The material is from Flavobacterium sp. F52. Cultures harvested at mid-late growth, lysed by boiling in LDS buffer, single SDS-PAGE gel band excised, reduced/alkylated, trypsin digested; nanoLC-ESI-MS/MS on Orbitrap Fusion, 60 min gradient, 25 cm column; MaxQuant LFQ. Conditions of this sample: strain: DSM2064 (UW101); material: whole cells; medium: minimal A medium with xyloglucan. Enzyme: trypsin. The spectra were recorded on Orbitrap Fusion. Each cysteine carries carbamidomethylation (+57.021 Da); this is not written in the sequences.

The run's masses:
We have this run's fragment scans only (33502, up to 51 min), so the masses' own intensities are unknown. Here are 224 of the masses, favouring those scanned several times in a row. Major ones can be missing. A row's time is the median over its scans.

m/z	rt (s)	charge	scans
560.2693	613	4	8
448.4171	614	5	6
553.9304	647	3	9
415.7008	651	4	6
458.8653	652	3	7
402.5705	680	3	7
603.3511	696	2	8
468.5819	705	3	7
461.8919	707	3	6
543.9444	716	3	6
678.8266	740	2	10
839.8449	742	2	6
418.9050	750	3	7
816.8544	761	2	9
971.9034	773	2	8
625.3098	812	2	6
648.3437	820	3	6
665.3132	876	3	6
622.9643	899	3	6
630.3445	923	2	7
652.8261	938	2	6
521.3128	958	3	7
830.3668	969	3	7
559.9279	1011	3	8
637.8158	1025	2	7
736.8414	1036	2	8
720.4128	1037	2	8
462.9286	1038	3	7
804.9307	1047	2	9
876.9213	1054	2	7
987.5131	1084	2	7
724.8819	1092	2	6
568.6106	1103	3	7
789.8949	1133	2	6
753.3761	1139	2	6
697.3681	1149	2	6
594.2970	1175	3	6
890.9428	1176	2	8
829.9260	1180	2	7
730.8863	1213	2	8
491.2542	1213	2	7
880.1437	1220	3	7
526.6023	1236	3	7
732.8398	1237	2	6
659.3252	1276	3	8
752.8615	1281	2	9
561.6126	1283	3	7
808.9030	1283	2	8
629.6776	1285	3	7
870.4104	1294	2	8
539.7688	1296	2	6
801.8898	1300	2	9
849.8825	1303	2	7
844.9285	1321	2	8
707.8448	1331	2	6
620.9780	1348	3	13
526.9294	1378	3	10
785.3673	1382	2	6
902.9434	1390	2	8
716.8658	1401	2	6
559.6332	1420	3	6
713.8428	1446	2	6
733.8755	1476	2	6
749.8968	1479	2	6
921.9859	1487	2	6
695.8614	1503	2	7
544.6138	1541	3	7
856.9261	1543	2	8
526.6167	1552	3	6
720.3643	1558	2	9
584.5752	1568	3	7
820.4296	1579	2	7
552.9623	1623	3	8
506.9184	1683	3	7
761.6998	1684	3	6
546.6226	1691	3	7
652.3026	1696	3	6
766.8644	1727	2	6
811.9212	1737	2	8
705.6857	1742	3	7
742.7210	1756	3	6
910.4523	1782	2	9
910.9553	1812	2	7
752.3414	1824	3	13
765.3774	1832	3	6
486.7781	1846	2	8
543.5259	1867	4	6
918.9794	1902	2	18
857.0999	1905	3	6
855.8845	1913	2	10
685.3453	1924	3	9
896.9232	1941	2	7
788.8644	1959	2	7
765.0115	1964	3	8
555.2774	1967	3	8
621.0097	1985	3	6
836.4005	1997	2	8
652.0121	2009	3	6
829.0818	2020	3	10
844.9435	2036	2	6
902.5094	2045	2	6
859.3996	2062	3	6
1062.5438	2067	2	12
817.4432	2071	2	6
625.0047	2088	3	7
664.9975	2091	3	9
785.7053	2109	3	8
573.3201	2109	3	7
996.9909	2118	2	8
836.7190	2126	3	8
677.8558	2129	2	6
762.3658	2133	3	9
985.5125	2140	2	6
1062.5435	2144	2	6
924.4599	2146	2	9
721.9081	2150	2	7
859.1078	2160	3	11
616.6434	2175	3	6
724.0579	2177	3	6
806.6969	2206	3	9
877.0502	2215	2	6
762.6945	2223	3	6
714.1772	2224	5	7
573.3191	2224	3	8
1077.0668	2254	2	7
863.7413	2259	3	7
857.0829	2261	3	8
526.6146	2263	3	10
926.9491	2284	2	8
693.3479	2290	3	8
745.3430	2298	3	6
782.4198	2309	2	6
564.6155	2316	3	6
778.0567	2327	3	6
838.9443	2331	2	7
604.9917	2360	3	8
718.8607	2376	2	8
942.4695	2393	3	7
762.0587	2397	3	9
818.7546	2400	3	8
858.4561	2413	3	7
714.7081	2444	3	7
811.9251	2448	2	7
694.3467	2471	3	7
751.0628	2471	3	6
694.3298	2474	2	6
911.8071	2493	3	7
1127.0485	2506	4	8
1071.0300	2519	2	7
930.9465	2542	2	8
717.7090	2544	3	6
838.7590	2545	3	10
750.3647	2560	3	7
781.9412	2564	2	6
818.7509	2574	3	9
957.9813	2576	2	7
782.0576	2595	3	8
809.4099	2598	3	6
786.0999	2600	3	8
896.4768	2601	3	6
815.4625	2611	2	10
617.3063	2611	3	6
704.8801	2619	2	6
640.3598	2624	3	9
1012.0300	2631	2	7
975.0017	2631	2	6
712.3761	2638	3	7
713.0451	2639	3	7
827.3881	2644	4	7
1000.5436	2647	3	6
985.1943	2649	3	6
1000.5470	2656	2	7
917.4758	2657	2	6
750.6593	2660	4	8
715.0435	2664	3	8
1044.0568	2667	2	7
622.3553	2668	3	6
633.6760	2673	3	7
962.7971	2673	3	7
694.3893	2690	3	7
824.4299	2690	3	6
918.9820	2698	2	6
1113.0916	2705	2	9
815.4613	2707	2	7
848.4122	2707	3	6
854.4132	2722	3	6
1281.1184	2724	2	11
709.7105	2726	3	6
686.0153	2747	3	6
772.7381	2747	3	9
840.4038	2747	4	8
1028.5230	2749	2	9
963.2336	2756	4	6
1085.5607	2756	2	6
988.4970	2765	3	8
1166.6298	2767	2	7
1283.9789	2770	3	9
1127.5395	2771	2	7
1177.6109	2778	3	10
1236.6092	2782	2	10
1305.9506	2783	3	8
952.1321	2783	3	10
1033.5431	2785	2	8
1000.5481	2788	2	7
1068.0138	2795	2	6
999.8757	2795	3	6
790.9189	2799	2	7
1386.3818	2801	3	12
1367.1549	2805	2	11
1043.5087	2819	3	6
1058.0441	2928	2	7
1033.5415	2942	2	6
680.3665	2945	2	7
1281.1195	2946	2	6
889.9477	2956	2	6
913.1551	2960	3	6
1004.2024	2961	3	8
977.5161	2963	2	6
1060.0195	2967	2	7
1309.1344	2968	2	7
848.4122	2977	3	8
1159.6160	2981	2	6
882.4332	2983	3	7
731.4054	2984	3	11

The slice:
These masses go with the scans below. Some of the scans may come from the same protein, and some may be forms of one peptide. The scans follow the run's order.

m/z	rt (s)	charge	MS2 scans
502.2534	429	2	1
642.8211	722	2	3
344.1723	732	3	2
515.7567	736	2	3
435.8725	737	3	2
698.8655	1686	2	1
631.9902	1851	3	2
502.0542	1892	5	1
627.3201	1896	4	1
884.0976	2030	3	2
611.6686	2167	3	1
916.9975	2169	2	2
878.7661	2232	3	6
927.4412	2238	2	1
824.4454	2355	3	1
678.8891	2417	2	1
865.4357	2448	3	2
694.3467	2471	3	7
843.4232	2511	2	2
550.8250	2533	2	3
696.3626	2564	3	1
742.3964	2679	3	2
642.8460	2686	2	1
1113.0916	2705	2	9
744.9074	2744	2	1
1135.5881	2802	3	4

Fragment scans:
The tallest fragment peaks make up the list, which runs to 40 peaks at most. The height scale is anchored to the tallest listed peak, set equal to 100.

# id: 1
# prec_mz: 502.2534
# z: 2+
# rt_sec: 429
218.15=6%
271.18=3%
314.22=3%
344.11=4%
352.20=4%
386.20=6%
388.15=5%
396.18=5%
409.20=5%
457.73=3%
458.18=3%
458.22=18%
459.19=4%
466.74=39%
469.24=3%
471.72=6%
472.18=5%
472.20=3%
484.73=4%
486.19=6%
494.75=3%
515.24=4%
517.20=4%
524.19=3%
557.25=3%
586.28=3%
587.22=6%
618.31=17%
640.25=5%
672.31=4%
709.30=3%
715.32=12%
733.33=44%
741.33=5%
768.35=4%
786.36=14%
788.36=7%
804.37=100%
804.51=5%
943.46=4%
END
Peak annotations: {"804.37": "y8", "733.33": "y7", "466.74": "y9^2", "458.22": "y9-NH3^2", "618.31": "y6", "786.36": "b8", "715.32": "y7-H2O", "218.15": "y2", "386.20": "b4", "768.35": "b8-H2O", "271.18": "b3", "586.28": "b6", "457.73": "y9-H2O^2"}
Candidate: AKADAEAEAK (99%)

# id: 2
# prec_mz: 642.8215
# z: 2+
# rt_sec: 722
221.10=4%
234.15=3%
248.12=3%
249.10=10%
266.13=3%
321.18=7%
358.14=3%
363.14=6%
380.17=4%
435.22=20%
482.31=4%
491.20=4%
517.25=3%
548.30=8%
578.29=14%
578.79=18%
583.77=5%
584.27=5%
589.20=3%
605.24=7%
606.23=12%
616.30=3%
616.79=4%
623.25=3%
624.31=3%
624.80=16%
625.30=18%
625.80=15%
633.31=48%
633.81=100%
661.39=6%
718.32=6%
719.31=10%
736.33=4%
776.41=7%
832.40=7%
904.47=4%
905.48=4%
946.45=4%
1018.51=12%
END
Peak annotations: none made
Candidate: none found
Part of the spectrum fits: QHNQDLINSSK, charge 2, m/z 642.32; its peaks: b2 266.13, y3 321.18, b3 380.17, y4 435.22, y5 548.30, b5 623.25, y6 661.39, b6 736.33, y7 776.41, y8 904.47, y9 1018.51

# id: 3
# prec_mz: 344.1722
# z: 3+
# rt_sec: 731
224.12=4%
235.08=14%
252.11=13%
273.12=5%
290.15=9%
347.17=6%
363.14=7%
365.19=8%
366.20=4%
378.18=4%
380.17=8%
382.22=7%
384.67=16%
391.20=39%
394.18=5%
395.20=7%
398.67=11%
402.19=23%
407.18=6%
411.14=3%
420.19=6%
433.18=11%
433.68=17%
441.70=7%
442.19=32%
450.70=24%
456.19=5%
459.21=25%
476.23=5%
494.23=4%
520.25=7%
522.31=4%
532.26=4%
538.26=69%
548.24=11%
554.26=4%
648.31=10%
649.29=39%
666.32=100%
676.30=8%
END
Peak annotations: {"666.32": "y5", "538.26": "y4", "391.20": "y3", "649.29": "y5-NH3", "459.21": "y7^2", "450.70": "y7-NH3^2", "402.19": "y6^2", "252.11": "internal NH", "648.31": "y5-H2O", "290.15": "y2", "365.19": "b3", "380.17": "internal NHQ", "520.25": "y4-H2O", "420.19": "b7-NH3^2", "273.12": "y2-NH3", "476.23": "b4-NH3"}
Candidate: LNHQFTDR (99%)
Source protein: TonB-linked outer membrane protein, SusC/RagA family (SAMN02927916_3564, A0ABY0M307, Flavobacterium anhuiense)

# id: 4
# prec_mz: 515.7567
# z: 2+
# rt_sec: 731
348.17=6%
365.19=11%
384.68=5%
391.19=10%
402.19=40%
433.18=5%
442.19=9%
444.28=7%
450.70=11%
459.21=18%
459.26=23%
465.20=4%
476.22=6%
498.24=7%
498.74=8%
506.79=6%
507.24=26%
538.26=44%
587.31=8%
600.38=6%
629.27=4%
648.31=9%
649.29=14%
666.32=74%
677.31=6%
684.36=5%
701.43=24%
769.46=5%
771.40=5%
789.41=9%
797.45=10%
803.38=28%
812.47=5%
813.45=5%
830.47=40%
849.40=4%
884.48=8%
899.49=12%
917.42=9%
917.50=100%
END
The same neutral mass as scan 3, at another charge and at about the same time. The peaks in common include scan 3's b3, y3, y4, y5, y6^2 and y7^2.
Peak annotations: {"666.32": "y5", "538.26": "y4", "402.19": "y6^2", "803.38": "y6", "507.24": "precursor-NH3^2", "459.21": "y7^2", "649.29": "y5-NH3", "365.19": "b3", "450.70": "y7-NH3^2", "391.19": "y3", "648.31": "y5-H2O", "917.42": "y7", "348.17": "b3-NH3", "476.22": "b4-NH3"}
Candidate: LNHQFTDR (99%)
Source protein: TonB-linked outer membrane protein, SusC/RagA family (SAMN02927916_3564, A0ABY0M307, Flavobacterium anhuiense)
Another precursor seems to contribute: ISETRPLSK, charge 2, m/z 515.80; its peaks: y4 444.28, b5 587.31, y5 600.38, b6 684.36, y6 701.43, b7 797.45, y7 830.47, b8 884.48, y8 917.50

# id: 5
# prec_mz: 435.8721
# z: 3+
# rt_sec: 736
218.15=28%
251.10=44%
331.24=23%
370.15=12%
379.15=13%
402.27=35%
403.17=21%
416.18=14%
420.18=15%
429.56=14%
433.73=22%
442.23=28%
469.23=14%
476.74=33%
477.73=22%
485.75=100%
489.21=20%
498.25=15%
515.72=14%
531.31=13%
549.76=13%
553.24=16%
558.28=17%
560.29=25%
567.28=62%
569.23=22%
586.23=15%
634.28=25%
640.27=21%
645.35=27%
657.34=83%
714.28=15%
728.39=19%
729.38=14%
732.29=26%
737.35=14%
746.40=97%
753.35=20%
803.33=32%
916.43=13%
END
Peak annotations: {"485.75": "y9^2", "746.40": "y7", "567.28": "y10^2", "251.10": "internal YS", "402.27": "y4", "476.74": "y9-H2O^2", "442.23": "y8^2", "645.35": "y6", "331.24": "y3", "489.21": "internal YSHT", "728.39": "y7-H2O", "558.28": "y10-H2O^2", "729.38": "y7-NH3", "416.18": "internal TNEA", "379.15": "b7-H2O^2", "531.31": "y5"}
Candidate: GDYSHTNEAIAK (99%)

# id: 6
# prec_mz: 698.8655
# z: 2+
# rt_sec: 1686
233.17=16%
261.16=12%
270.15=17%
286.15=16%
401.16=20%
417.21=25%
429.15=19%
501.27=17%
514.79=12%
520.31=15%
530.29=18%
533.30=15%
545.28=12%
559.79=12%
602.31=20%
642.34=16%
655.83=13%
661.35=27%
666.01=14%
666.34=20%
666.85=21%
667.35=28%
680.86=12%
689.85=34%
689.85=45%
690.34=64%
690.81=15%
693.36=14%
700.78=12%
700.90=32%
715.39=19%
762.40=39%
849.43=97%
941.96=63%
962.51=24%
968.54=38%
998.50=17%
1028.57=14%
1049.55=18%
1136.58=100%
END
Peak annotations: {"1136.58": "y11", "849.43": "y8", "762.40": "y7", "661.35": "y6", "417.21": "b4-H2O", "962.51": "y9", "1049.55": "y10", "530.29": "b5-H2O", "233.17": "a2", "261.16": "b2", "559.79": "y11-H2O^2"}
Candidate: FISSLSTQELGSK (99%)

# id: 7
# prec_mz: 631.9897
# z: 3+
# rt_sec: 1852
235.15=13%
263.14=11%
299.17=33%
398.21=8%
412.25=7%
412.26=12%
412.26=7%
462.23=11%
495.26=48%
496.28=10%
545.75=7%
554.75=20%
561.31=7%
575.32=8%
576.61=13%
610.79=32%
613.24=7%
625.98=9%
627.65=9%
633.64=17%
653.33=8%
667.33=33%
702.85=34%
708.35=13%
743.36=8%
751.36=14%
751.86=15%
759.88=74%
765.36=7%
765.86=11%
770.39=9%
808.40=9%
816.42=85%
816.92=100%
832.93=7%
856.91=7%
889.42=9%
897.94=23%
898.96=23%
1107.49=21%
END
Peak annotations: {"816.92": "y14^2 13C", "816.42": "y14^2", "759.88": "y13^2", "495.26": "y4", "702.85": "y12^2", "299.17": "internal INA", "667.33": "y11^2", "610.79": "y10^2", "897.94": "y15^2", "1107.49": "y9", "751.86": "y13-NH3^2 13C", "751.36": "y13-NH3^2", "235.15": "a2", "412.26": "internal INAL", "263.14": "b2", "462.23": "internal YINA", "808.40": "b14-H2O^2", "889.42": "y7", "625.98": "precursor-H2O^3", "743.36": "y6-H2O", "398.21": "y3", "545.75": "y9-NH3^2", "561.31": "b5"}
Candidate: VYINALLSMQEHPHNK (95%)
Source protein: Uncharacterized protein (NU08_3351, A0A444VV97, Flavobacterium anhuiense)

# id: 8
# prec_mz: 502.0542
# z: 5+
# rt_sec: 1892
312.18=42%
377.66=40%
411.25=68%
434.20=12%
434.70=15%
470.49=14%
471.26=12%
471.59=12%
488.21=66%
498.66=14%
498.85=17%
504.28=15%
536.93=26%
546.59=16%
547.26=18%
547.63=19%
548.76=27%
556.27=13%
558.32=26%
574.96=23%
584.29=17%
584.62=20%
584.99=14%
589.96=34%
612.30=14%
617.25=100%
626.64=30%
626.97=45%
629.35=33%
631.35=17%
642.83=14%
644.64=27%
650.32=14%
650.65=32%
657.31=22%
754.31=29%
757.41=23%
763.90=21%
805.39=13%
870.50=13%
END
Peak annotations: {"617.25": "b5", "411.25": "y3", "488.21": "b4", "626.97": "b15^3 13C", "312.18": "y2", "377.66": "b6^2", "629.35": "y5", "626.64": "b15^3", "754.31": "b6", "558.32": "y4", "757.41": "y6", "763.90": "y12^2", "504.28": "y8^2", "612.30": "b10^2", "498.66": "precursor-NH3^5", "584.99": "y14^3", "650.32": "b16^3", "870.50": "y7", "434.20": "b7^2", "471.26": "y11^3"}
Candidate: RTDDEHLLDKEFHLQAFVHR (99%)

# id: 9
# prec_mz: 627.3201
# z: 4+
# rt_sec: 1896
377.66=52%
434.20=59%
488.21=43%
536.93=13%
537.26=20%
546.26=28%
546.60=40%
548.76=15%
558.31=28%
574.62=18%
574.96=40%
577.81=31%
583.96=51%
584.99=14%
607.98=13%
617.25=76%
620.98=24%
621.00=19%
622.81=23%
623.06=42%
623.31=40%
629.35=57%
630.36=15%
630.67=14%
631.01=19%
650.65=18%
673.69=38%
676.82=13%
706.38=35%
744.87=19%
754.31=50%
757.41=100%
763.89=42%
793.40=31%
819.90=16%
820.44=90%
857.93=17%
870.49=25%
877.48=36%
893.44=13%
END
The same neutral mass as scan 8, in a different charge state and at about the same time. Recurring here: scan 8's b6^2, b7^2, y4, y5, y6, y7, y12^2 and y14^3.
Peak annotations: {"757.41": "y6", "820.44": "y13^2", "617.25": "b5", "434.20": "b7^2", "629.35": "y5", "377.66": "b6^2", "583.96": "b14^3", "754.31": "b6", "488.21": "b4", "763.89": "y12^2", "623.06": "precursor-NH3^4", "623.31": "precursor-NH3^4 13C", "546.60": "b13^3 13C", "673.69": "y16^3", "706.38": "y11^2", "577.81": "y9^2", "546.26": "b13^3", "558.31": "y4", "870.49": "y7", "622.81": "precursor-H2O^4", "631.01": "y15^3 13C", "630.67": "y15^3", "584.99": "y14^3", "676.82": "b11^2"}
Candidate: RTDDEHLLDKEFHLQAFVHR (99%)

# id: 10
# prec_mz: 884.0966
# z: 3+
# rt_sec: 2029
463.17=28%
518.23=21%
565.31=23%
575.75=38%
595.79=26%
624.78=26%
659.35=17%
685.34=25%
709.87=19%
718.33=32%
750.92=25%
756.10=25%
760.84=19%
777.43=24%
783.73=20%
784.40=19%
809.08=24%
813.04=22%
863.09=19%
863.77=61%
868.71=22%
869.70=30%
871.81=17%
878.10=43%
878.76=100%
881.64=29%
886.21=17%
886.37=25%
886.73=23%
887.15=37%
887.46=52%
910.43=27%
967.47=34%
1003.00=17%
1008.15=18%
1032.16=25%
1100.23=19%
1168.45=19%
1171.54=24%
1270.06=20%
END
Peak annotations: {"878.10": "precursor-H2O^3", "575.75": "b11^2", "718.33": "y6", "910.43": "b18^2", "783.73": "y22^3", "760.84": "b15^2"}
Candidate: DDAHGFGALEHPTATTVVLPETM[Oxidation]PK (60%)

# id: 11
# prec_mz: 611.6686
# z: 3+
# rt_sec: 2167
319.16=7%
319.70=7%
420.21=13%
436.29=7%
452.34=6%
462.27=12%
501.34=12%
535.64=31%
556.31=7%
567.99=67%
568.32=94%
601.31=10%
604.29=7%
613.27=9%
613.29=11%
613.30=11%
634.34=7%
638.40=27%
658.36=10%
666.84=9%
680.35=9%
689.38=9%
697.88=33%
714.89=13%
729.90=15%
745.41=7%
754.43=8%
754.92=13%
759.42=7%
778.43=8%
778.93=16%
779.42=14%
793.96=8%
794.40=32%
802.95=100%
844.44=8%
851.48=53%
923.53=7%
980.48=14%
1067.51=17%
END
Peak annotations: {"802.95": "y14^2", "568.32": "y15^3 13C", "567.99": "y15^3", "851.48": "y15^2", "697.88": "y12^2", "535.64": "y14^3", "638.40": "y5", "754.92": "y13^2 13C", "501.34": "y4", "462.27": "y8^2", "666.84": "b12^2", "689.38": "y12-NH3^2", "754.43": "y13^2", "793.96": "y14-H2O^2", "745.41": "y13-H2O^2", "319.70": "y5^2", "923.53": "y8"}
Candidate: MPPLKLDDDAVHLLQK (90%)

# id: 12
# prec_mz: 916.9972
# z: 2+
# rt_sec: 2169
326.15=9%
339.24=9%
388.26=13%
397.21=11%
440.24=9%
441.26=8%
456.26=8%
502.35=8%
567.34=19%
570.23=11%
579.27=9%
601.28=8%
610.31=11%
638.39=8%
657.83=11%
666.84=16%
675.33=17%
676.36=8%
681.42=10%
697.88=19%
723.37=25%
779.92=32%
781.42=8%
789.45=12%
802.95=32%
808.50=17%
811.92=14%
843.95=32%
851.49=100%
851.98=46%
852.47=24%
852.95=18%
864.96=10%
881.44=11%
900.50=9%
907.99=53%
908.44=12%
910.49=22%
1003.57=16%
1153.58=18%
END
The same neutral mass as scan 11, at another charge and at about the same time. The peaks in common include scan 11's b12^2, y5, y12^2, y14^2 and y15^2.
Peak annotations: {"851.49": "y15^2", "907.99": "precursor-H2O^2", "843.95": "b15^2", "779.92": "b14^2", "802.95": "y14^2", "723.37": "b13^2", "910.49": "b8", "697.88": "y12^2", "567.34": "b5", "1153.58": "y10", "808.50": "y7", "666.84": "b12^2", "388.26": "y3", "657.83": "b12-H2O^2", "326.15": "b3", "339.24": "internal PLK", "638.39": "y5"}
Candidate: MPPLKLDDDAVHLLQK (99%)

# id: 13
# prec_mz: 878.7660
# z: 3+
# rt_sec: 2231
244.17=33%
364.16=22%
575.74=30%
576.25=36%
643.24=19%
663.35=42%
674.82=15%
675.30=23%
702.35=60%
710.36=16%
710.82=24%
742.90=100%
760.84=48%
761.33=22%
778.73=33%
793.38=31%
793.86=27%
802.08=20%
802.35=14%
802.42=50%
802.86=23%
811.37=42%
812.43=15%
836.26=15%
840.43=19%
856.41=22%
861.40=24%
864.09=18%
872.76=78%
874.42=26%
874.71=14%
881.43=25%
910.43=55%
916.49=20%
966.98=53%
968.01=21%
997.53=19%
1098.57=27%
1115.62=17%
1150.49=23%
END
Peak annotations: {"742.90": "y14^2", "872.76": "precursor-H2O^3", "702.35": "y6", "910.43": "b18^2", "966.98": "b19^2", "802.42": "y23^3 13C", "760.84": "b15^2", "811.37": "b16^2", "575.74": "b11^2", "1098.57": "y21^2", "802.86": "b16-H2O^2 13C", "1150.49": "b11", "364.16": "internal EHP", "968.01": "y18^2", "802.08": "y23^3", "840.43": "y24^3", "643.24": "b6", "802.35": "b16-H2O^2"}
Candidate: DDAHGFGALEHPTATTVVLPETMPK (90%)

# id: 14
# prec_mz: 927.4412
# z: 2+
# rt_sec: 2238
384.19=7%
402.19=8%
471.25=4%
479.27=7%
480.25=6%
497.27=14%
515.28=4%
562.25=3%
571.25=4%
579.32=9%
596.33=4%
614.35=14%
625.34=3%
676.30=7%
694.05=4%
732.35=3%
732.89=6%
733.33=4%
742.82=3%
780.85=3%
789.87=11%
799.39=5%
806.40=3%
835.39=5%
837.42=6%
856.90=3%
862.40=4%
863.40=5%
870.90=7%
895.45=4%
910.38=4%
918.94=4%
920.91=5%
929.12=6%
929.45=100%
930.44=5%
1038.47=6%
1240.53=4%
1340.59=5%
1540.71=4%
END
Peak annotations: {"497.27": "b5-H2O", "614.35": "b6", "402.19": "b4", "384.19": "b4-H2O", "1038.47": "y9", "799.39": "b8-NH3", "515.28": "b5", "918.94": "precursor-NH3^2", "596.33": "b6-H2O", "1240.53": "y11", "562.25": "y5"}
Candidate: NSLSLVN[Deamidated]SISFEDGNEK (85%)
Source protein: TonB-linked outer membrane protein, SusC/RagA family (SAMN02927916_3564, A0ABY0M307, Flavobacterium anhuiense)

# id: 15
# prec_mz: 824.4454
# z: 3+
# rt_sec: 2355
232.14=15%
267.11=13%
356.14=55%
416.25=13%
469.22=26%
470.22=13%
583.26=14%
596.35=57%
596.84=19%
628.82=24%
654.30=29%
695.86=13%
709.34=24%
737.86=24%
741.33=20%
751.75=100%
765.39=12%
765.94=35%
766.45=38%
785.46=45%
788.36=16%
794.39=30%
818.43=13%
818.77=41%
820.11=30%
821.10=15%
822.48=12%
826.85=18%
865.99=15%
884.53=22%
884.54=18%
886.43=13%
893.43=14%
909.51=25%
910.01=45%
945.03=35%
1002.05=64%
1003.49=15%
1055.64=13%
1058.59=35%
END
Peak annotations: {"751.75": "y22^3", "1002.05": "y20^2", "596.35": "y12^2", "356.14": "b3", "910.01": "y18^2 13C", "785.46": "y8", "818.77": "precursor-NH3^3", "766.45": "y15^2 13C", "1058.59": "y21^2", "765.94": "y15^2", "945.03": "y19^2", "794.39": "b15^2", "654.30": "b6", "469.22": "b4", "909.51": "y18^2", "737.86": "b14^2", "709.34": "b13^2", "884.53": "y9", "741.33": "b7", "232.14": "y2", "865.99": "y17^2", "583.26": "b5", "818.43": "precursor-H2O^3", "267.11": "internal EH", "822.48": "y16^2"}
Candidate: SMHLNASSIPIEHGLVQAGIALGR (99%)

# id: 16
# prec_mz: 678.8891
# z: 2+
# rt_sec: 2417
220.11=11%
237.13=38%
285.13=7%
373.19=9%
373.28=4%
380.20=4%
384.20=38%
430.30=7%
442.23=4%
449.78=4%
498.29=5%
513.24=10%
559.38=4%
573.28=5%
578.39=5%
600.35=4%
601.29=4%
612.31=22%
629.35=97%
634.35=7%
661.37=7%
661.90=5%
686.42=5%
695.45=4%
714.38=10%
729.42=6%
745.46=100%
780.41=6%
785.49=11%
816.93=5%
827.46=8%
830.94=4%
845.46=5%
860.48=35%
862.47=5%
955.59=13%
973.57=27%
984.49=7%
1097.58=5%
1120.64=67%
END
Peak annotations: {"745.46": "y7", "629.35": "y11^2", "1120.64": "y10", "237.13": "b2", "384.20": "b3", "860.48": "y8", "973.57": "y9", "612.31": "b5", "513.24": "internal HFID", "373.19": "internal PAFG", "285.13": "internal HF", "984.49": "b9", "430.30": "y4", "780.41": "b7", "1097.58": "b10", "373.28": "y3"}
Candidate: VHFIDPAFGLLK (99%)
Source protein: SnoaL-like domain-containing protein (SAMN02927916_1966, A0ABY0LMZ3, Flavobacterium anhuiense)

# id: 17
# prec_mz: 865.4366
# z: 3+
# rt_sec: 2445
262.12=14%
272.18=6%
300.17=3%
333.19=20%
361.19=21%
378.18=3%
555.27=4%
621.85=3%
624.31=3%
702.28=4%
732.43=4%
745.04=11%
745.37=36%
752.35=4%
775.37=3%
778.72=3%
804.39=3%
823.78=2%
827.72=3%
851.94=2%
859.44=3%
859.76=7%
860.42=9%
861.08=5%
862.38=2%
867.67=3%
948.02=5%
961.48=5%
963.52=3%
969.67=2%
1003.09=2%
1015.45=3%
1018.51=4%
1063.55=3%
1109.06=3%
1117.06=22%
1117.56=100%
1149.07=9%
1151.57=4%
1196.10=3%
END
Peak annotations: none made
Candidate: unassigned

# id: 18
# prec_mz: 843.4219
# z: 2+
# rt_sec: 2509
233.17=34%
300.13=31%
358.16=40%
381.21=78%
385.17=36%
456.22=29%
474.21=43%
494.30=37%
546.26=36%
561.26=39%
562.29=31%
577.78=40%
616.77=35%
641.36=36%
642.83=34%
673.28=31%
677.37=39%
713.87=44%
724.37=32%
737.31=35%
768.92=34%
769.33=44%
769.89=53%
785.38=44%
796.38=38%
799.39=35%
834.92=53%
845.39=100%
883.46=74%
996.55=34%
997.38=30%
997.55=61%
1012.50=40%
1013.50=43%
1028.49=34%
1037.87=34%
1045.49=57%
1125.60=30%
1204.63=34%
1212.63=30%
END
Peak annotations: {"381.21": "y3", "883.46": "y7", "1045.49": "b10", "834.92": "precursor-NH3^2", "785.38": "b8-H2O", "474.21": "b5", "494.30": "y4", "385.17": "b4-H2O", "641.36": "y5", "996.55": "y8", "1125.60": "y9", "1212.63": "y10", "456.22": "b5-H2O"}
Candidate: SDLSASELNQFLFSK (65%) / SDISASELNQFLFSK (30%)
Leucine and isoleucine cannot be told apart here.
Source protein: ABC transporter ATP-binding protein YxlF (yxlF_4, A0AAC9D2U0, Flavobacterium anhuiense)

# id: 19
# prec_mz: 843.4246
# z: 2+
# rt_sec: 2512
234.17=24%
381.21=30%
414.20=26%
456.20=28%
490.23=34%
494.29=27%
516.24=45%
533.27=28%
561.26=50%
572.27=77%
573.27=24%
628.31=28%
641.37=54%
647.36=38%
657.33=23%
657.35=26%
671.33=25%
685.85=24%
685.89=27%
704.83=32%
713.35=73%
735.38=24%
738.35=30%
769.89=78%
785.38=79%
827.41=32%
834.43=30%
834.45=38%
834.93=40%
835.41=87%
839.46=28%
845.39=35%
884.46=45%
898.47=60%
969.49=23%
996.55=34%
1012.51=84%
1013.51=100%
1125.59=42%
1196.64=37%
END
Peak annotations: {"641.37": "y5", "1125.59": "y9", "996.55": "y8", "381.21": "y3", "456.20": "b5-H2O", "494.29": "y4", "685.85": "y12^2"}
Candidate: SDLSASELNQFLFSK (60%) / SDISASELNQFLFSK (30%)
Leucine and isoleucine cannot be told apart here.
Source protein: ABC transporter ATP-binding protein YxlF (yxlF_4, A0AAC9D2U0, Flavobacterium anhuiense)
Another precursor seems to contribute: FLNNALNLNVDFYK, charge 2, m/z 842.94; its peaks: y4 572.27, y6 785.38, y7 898.47, y8 1012.51, y10 1196.64

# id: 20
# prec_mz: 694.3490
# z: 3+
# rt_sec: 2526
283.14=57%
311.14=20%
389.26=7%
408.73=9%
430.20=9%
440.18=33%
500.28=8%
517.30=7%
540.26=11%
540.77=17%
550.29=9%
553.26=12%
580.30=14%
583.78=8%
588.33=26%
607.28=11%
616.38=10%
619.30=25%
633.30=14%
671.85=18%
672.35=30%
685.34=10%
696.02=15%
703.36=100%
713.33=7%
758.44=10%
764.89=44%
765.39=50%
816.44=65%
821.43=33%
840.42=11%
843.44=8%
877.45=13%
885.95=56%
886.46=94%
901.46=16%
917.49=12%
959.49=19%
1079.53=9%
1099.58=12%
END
Peak annotations: {"703.36": "y6", "886.46": "y14^2 13C", "816.44": "y7", "283.14": "a2", "885.95": "y14^2", "765.39": "y12^2 13C", "764.89": "y12^2", "821.43": "y13^2", "440.18": "b3", "588.33": "y5", "311.14": "b2", "959.49": "y15^2", "671.85": "y11^2", "633.30": "b9^2", "553.26": "b4", "1099.58": "y9", "540.26": "b8^2", "685.34": "y6-H2O", "430.20": "internal WKD", "550.29": "y9^2", "408.73": "y7^2", "517.30": "y4"}
Candidate: YFEIWKDPWIDAEIQK (99%)

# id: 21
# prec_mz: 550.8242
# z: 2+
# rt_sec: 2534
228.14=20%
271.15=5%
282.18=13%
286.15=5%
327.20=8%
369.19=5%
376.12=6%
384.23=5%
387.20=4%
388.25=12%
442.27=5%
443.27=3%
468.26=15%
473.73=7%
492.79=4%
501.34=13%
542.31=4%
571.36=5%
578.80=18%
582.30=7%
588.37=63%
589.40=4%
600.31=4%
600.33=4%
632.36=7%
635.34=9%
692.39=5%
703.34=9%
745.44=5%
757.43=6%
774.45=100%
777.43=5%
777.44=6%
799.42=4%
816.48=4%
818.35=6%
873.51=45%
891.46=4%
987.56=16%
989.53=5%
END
Peak annotations: {"774.45": "y6", "588.37": "y5", "873.51": "y7", "228.14": "b2", "987.56": "y8", "501.34": "y4", "388.25": "y3", "327.20": "b3", "582.30": "b5-H2O", "757.43": "y6-NH3", "369.19": "internal WSL-H2O", "286.15": "internal VW", "387.20": "internal WSL", "542.31": "precursor-NH3^2", "600.31": "b5"}
Candidate: LNVWSLLQK (99%)

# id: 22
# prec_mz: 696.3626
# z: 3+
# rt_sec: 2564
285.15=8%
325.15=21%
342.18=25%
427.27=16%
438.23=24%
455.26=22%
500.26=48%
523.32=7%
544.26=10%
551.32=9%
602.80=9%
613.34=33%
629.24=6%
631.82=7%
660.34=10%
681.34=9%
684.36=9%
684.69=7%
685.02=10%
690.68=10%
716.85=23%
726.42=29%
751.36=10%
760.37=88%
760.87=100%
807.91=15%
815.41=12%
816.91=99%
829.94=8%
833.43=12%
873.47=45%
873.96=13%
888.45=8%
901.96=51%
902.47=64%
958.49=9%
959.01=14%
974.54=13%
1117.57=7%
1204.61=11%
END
Peak annotations: {"760.87": "y13^2 13C", "816.91": "y14^2", "760.37": "y13^2", "902.47": "y16^2 13C", "901.96": "y16^2", "500.26": "y4", "873.47": "y15^2", "613.34": "y5", "726.42": "y6", "342.18": "b4", "438.23": "b5-NH3", "716.85": "y12^2", "455.26": "b5", "325.15": "b4-NH3", "427.27": "a5", "807.91": "y14-H2O^2", "974.54": "y8", "1204.61": "y10", "690.68": "precursor-NH3^3", "751.36": "y13-H2O^2", "602.80": "y10^2", "551.32": "b6-NH3", "285.15": "b3"}
Candidate: GNLGIISDIDDTFLISHTR (99%)

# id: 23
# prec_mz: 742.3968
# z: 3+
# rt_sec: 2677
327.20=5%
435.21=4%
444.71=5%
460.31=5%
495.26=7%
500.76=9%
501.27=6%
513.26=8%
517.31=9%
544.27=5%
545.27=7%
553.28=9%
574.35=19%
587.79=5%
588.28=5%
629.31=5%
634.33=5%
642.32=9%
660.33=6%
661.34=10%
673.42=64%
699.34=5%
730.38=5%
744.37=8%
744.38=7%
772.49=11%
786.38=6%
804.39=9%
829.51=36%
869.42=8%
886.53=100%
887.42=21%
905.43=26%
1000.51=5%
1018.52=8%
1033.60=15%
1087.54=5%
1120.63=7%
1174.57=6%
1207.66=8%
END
Peak annotations: {"886.53": "y9", "673.42": "y6", "829.51": "y8", "905.43": "b10", "887.42": "b10-H2O", "574.35": "y5", "1033.60": "y10", "772.49": "y7", "517.31": "y10^2", "804.39": "b9", "642.32": "b7-H2O", "1207.66": "y12", "1018.52": "b11", "513.26": "b6", "495.26": "b6-H2O", "1120.63": "y11", "660.33": "b7", "1174.57": "b13-H2O", "786.38": "b9-H2O", "1087.54": "b12-H2O", "1000.51": "b11-H2O", "327.20": "internal VNL", "699.34": "b8-H2O", "460.31": "y4"}
Candidate: GPSGTLFGSTISSFGGVVNLVTK (99%)

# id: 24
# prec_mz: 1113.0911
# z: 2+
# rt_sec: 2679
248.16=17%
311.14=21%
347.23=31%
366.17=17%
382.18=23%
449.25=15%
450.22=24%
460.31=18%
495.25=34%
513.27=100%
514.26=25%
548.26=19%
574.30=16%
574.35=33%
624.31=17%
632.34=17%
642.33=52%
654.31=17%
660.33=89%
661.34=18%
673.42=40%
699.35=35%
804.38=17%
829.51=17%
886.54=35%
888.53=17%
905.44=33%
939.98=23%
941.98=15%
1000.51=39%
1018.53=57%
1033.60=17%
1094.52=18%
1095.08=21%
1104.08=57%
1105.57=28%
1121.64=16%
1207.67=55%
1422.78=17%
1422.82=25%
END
The same neutral mass as scan 23, in a different charge state and at about the same time. Recurring here: scan 23's b11, y4, y5, y6, y8, y9, y10 and y12.
Peak annotations: {"513.27": "b6", "660.33": "b7", "1018.53": "b11", "1104.08": "precursor-H2O^2", "1207.67": "y12", "642.33": "b7-H2O", "673.42": "y6", "1000.51": "b11-H2O", "886.54": "y9", "699.35": "b8-H2O", "495.25": "b6-H2O", "905.44": "b10", "574.35": "y5", "347.23": "y3", "1105.57": "b12", "382.18": "b5-H2O", "460.31": "y4", "248.16": "y2", "829.51": "y8", "632.34": "a7", "1033.60": "y10", "804.38": "b9"}
Candidate: GPSGTLFGSTISSFGGVVNLVTK (95%)

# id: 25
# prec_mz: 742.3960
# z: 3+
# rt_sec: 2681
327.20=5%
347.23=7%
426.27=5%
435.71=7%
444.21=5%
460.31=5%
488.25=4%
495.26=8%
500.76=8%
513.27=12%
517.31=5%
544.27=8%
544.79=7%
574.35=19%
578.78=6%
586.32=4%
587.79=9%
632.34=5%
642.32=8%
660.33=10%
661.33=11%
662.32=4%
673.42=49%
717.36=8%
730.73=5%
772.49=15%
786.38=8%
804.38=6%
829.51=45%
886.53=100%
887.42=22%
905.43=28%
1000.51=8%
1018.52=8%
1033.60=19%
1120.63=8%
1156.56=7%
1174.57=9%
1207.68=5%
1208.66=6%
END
Same neutral mass as scan 24, at another charge and at about the same time. The peaks in common include that scan's y3, y4, y5, y6, y8, y9, y10 and y12.
Peak annotations: {"886.53": "y9", "673.42": "y6", "829.51": "y8", "905.43": "b10", "887.42": "b10-H2O", "574.35": "y5", "1033.60": "y10", "772.49": "y7", "513.27": "b6", "660.33": "b7", "1174.57": "b13-H2O", "1018.52": "b11", "1120.63": "y11", "717.36": "b8", "1000.51": "b11-H2O", "642.32": "b7-H2O", "786.38": "b9-H2O", "495.26": "b6-H2O", "347.23": "y3", "804.38": "b9", "632.34": "a7", "327.20": "internal VNL", "1207.68": "y12", "460.31": "y4", "426.27": "internal VVNL", "517.31": "y10^2"}
Candidate: GPSGTLFGSTISSFGGVVNLVTK (99%)

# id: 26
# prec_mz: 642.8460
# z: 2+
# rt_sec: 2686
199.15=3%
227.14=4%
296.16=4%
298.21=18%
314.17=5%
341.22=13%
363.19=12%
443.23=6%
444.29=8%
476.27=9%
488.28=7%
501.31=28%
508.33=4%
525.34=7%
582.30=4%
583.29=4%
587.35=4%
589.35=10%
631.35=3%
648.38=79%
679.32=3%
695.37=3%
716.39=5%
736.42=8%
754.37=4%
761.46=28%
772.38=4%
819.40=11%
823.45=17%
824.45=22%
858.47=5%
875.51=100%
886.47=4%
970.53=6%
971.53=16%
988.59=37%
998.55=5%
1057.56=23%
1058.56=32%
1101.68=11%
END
Peak annotations: {"1057.56": "y9", "823.45": "y7", "363.19": "y3", "589.35": "y5", "476.27": "y4", "736.42": "y6", "970.53": "y8"}
Candidate: NLSFSFLIDTK (99%)
Source protein: TonB-linked outer membrane protein, SusC/RagA family (SAMN02927916_3564, A0ABY0M307, Flavobacterium anhuiense)
Another precursor seems to contribute: AILINIFGGIVR, charge 2, m/z 643.40; its peaks: b3 298.21, y4 444.29, y5 501.31, b5 525.34, y6 648.38, y7 761.46, y8 875.51, y9 988.59, y10 1101.68

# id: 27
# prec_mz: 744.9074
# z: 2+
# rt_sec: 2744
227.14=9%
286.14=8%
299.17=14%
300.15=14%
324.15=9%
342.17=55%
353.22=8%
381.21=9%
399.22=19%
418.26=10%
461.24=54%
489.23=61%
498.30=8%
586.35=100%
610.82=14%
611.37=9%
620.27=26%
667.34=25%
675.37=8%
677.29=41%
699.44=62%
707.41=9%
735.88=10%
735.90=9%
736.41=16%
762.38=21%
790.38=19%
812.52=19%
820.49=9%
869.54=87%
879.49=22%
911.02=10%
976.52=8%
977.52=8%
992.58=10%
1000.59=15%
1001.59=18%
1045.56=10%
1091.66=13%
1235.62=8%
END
Peak annotations: {"586.35": "y6", "869.54": "y9", "699.44": "y7", "489.23": "b4", "342.17": "b3", "461.24": "a4", "677.29": "b6", "620.27": "b5", "762.38": "a7", "812.52": "y8", "790.38": "b7", "1001.59": "y10 13C", "1000.59": "y10", "418.26": "y4", "324.15": "b3-H2O", "227.14": "b2", "735.90": "precursor-H2O^2"}
Candidate: [Delta:H(2)C(2)]-LSDFMGIIPAITGK (90%)

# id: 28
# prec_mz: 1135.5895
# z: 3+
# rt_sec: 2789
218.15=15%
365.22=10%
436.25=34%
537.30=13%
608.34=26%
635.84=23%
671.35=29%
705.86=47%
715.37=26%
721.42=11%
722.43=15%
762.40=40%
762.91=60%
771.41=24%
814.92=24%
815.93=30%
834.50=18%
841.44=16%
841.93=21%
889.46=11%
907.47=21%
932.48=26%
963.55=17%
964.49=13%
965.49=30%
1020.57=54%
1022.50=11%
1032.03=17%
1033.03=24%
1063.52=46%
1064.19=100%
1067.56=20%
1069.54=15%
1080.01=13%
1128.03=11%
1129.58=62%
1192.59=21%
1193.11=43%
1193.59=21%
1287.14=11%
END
Peak annotations: none made
Candidate: unidentified
Part of the spectrum fits: VVGSDSDKIQQIASISANNDEVIGELIATAFAK, charge 3, m/z 1135.26; its peaks: y3 365.22, y6 608.34, y7 721.42, y9 963.55, y10 1020.57

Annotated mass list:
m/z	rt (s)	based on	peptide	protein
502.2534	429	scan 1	AKADAEAEAK	-
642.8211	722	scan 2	unknown	-
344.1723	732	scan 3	LNHQFTDR	TonB-linked outer membrane protein, SusC/RagA family (A0ABY0M307)
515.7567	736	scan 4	LNHQFTDR	TonB-linked outer membrane protein, SusC/RagA family (A0ABY0M307)
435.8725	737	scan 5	GDYSHTNEAIAK	-
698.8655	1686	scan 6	FISSLSTQELGSK	-
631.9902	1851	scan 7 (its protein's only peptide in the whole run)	VYINALLSMQEHPHNK	Uncharacterized protein (A0A444VV97) (rests on one peptide)
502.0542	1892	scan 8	RTDDEHLLDKEFHLQAFVHR	-
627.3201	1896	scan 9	RTDDEHLLDKEFHLQAFVHR	-
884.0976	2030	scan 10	DDAHGFGALEHPTATTVVLPETM[Oxidation]PK (uncertain)	-
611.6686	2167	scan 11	MPPLKLDDDAVHLLQK	-
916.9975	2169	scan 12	MPPLKLDDDAVHLLQK	-
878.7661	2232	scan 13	DDAHGFGALEHPTATTVVLPETMPK	-
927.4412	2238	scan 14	NSLSLVN[Deamidated]SISFEDGNEK	TonB-linked outer membrane protein, SusC/RagA family (A0ABY0M307)
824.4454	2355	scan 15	SMHLNASSIPIEHGLVQAGIALGR	-
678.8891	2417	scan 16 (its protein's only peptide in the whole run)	VHFIDPAFGLLK	SnoaL-like domain-containing protein (A0ABY0LMZ3) (rests on one peptide)
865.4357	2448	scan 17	unknown	-
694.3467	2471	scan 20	YFEIWKDPWIDAEIQK	-
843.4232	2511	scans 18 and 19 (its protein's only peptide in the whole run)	SDLSASELNQFLFSK (I or L uncertain)	ABC transporter ATP-binding protein YxlF (A0AAC9D2U0) (rests on one peptide)
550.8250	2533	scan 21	LNVWSLLQK	-
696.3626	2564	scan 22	GNLGIISDIDDTFLISHTR	-
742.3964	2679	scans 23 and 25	GPSGTLFGSTISSFGGVVNLVTK	-
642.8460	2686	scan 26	NLSFSFLIDTK	TonB-linked outer membrane protein, SusC/RagA family (A0ABY0M307)
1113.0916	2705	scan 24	GPSGTLFGSTISSFGGVVNLVTK	-
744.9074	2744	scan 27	[Delta:H(2)C(2)]-LSDFMGIIPAITGK	-
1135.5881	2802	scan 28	unknown	-

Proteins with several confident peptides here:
- Scans 3, 4, 14 and 26: 3 peptides of TonB-linked outer membrane protein, SusC/RagA family (SAMN02927916_3564, A0ABY0M307, Flavobacterium anhuiense). These scans cover residues 360-376, 406-413 and 912-922 of its 1084 residues.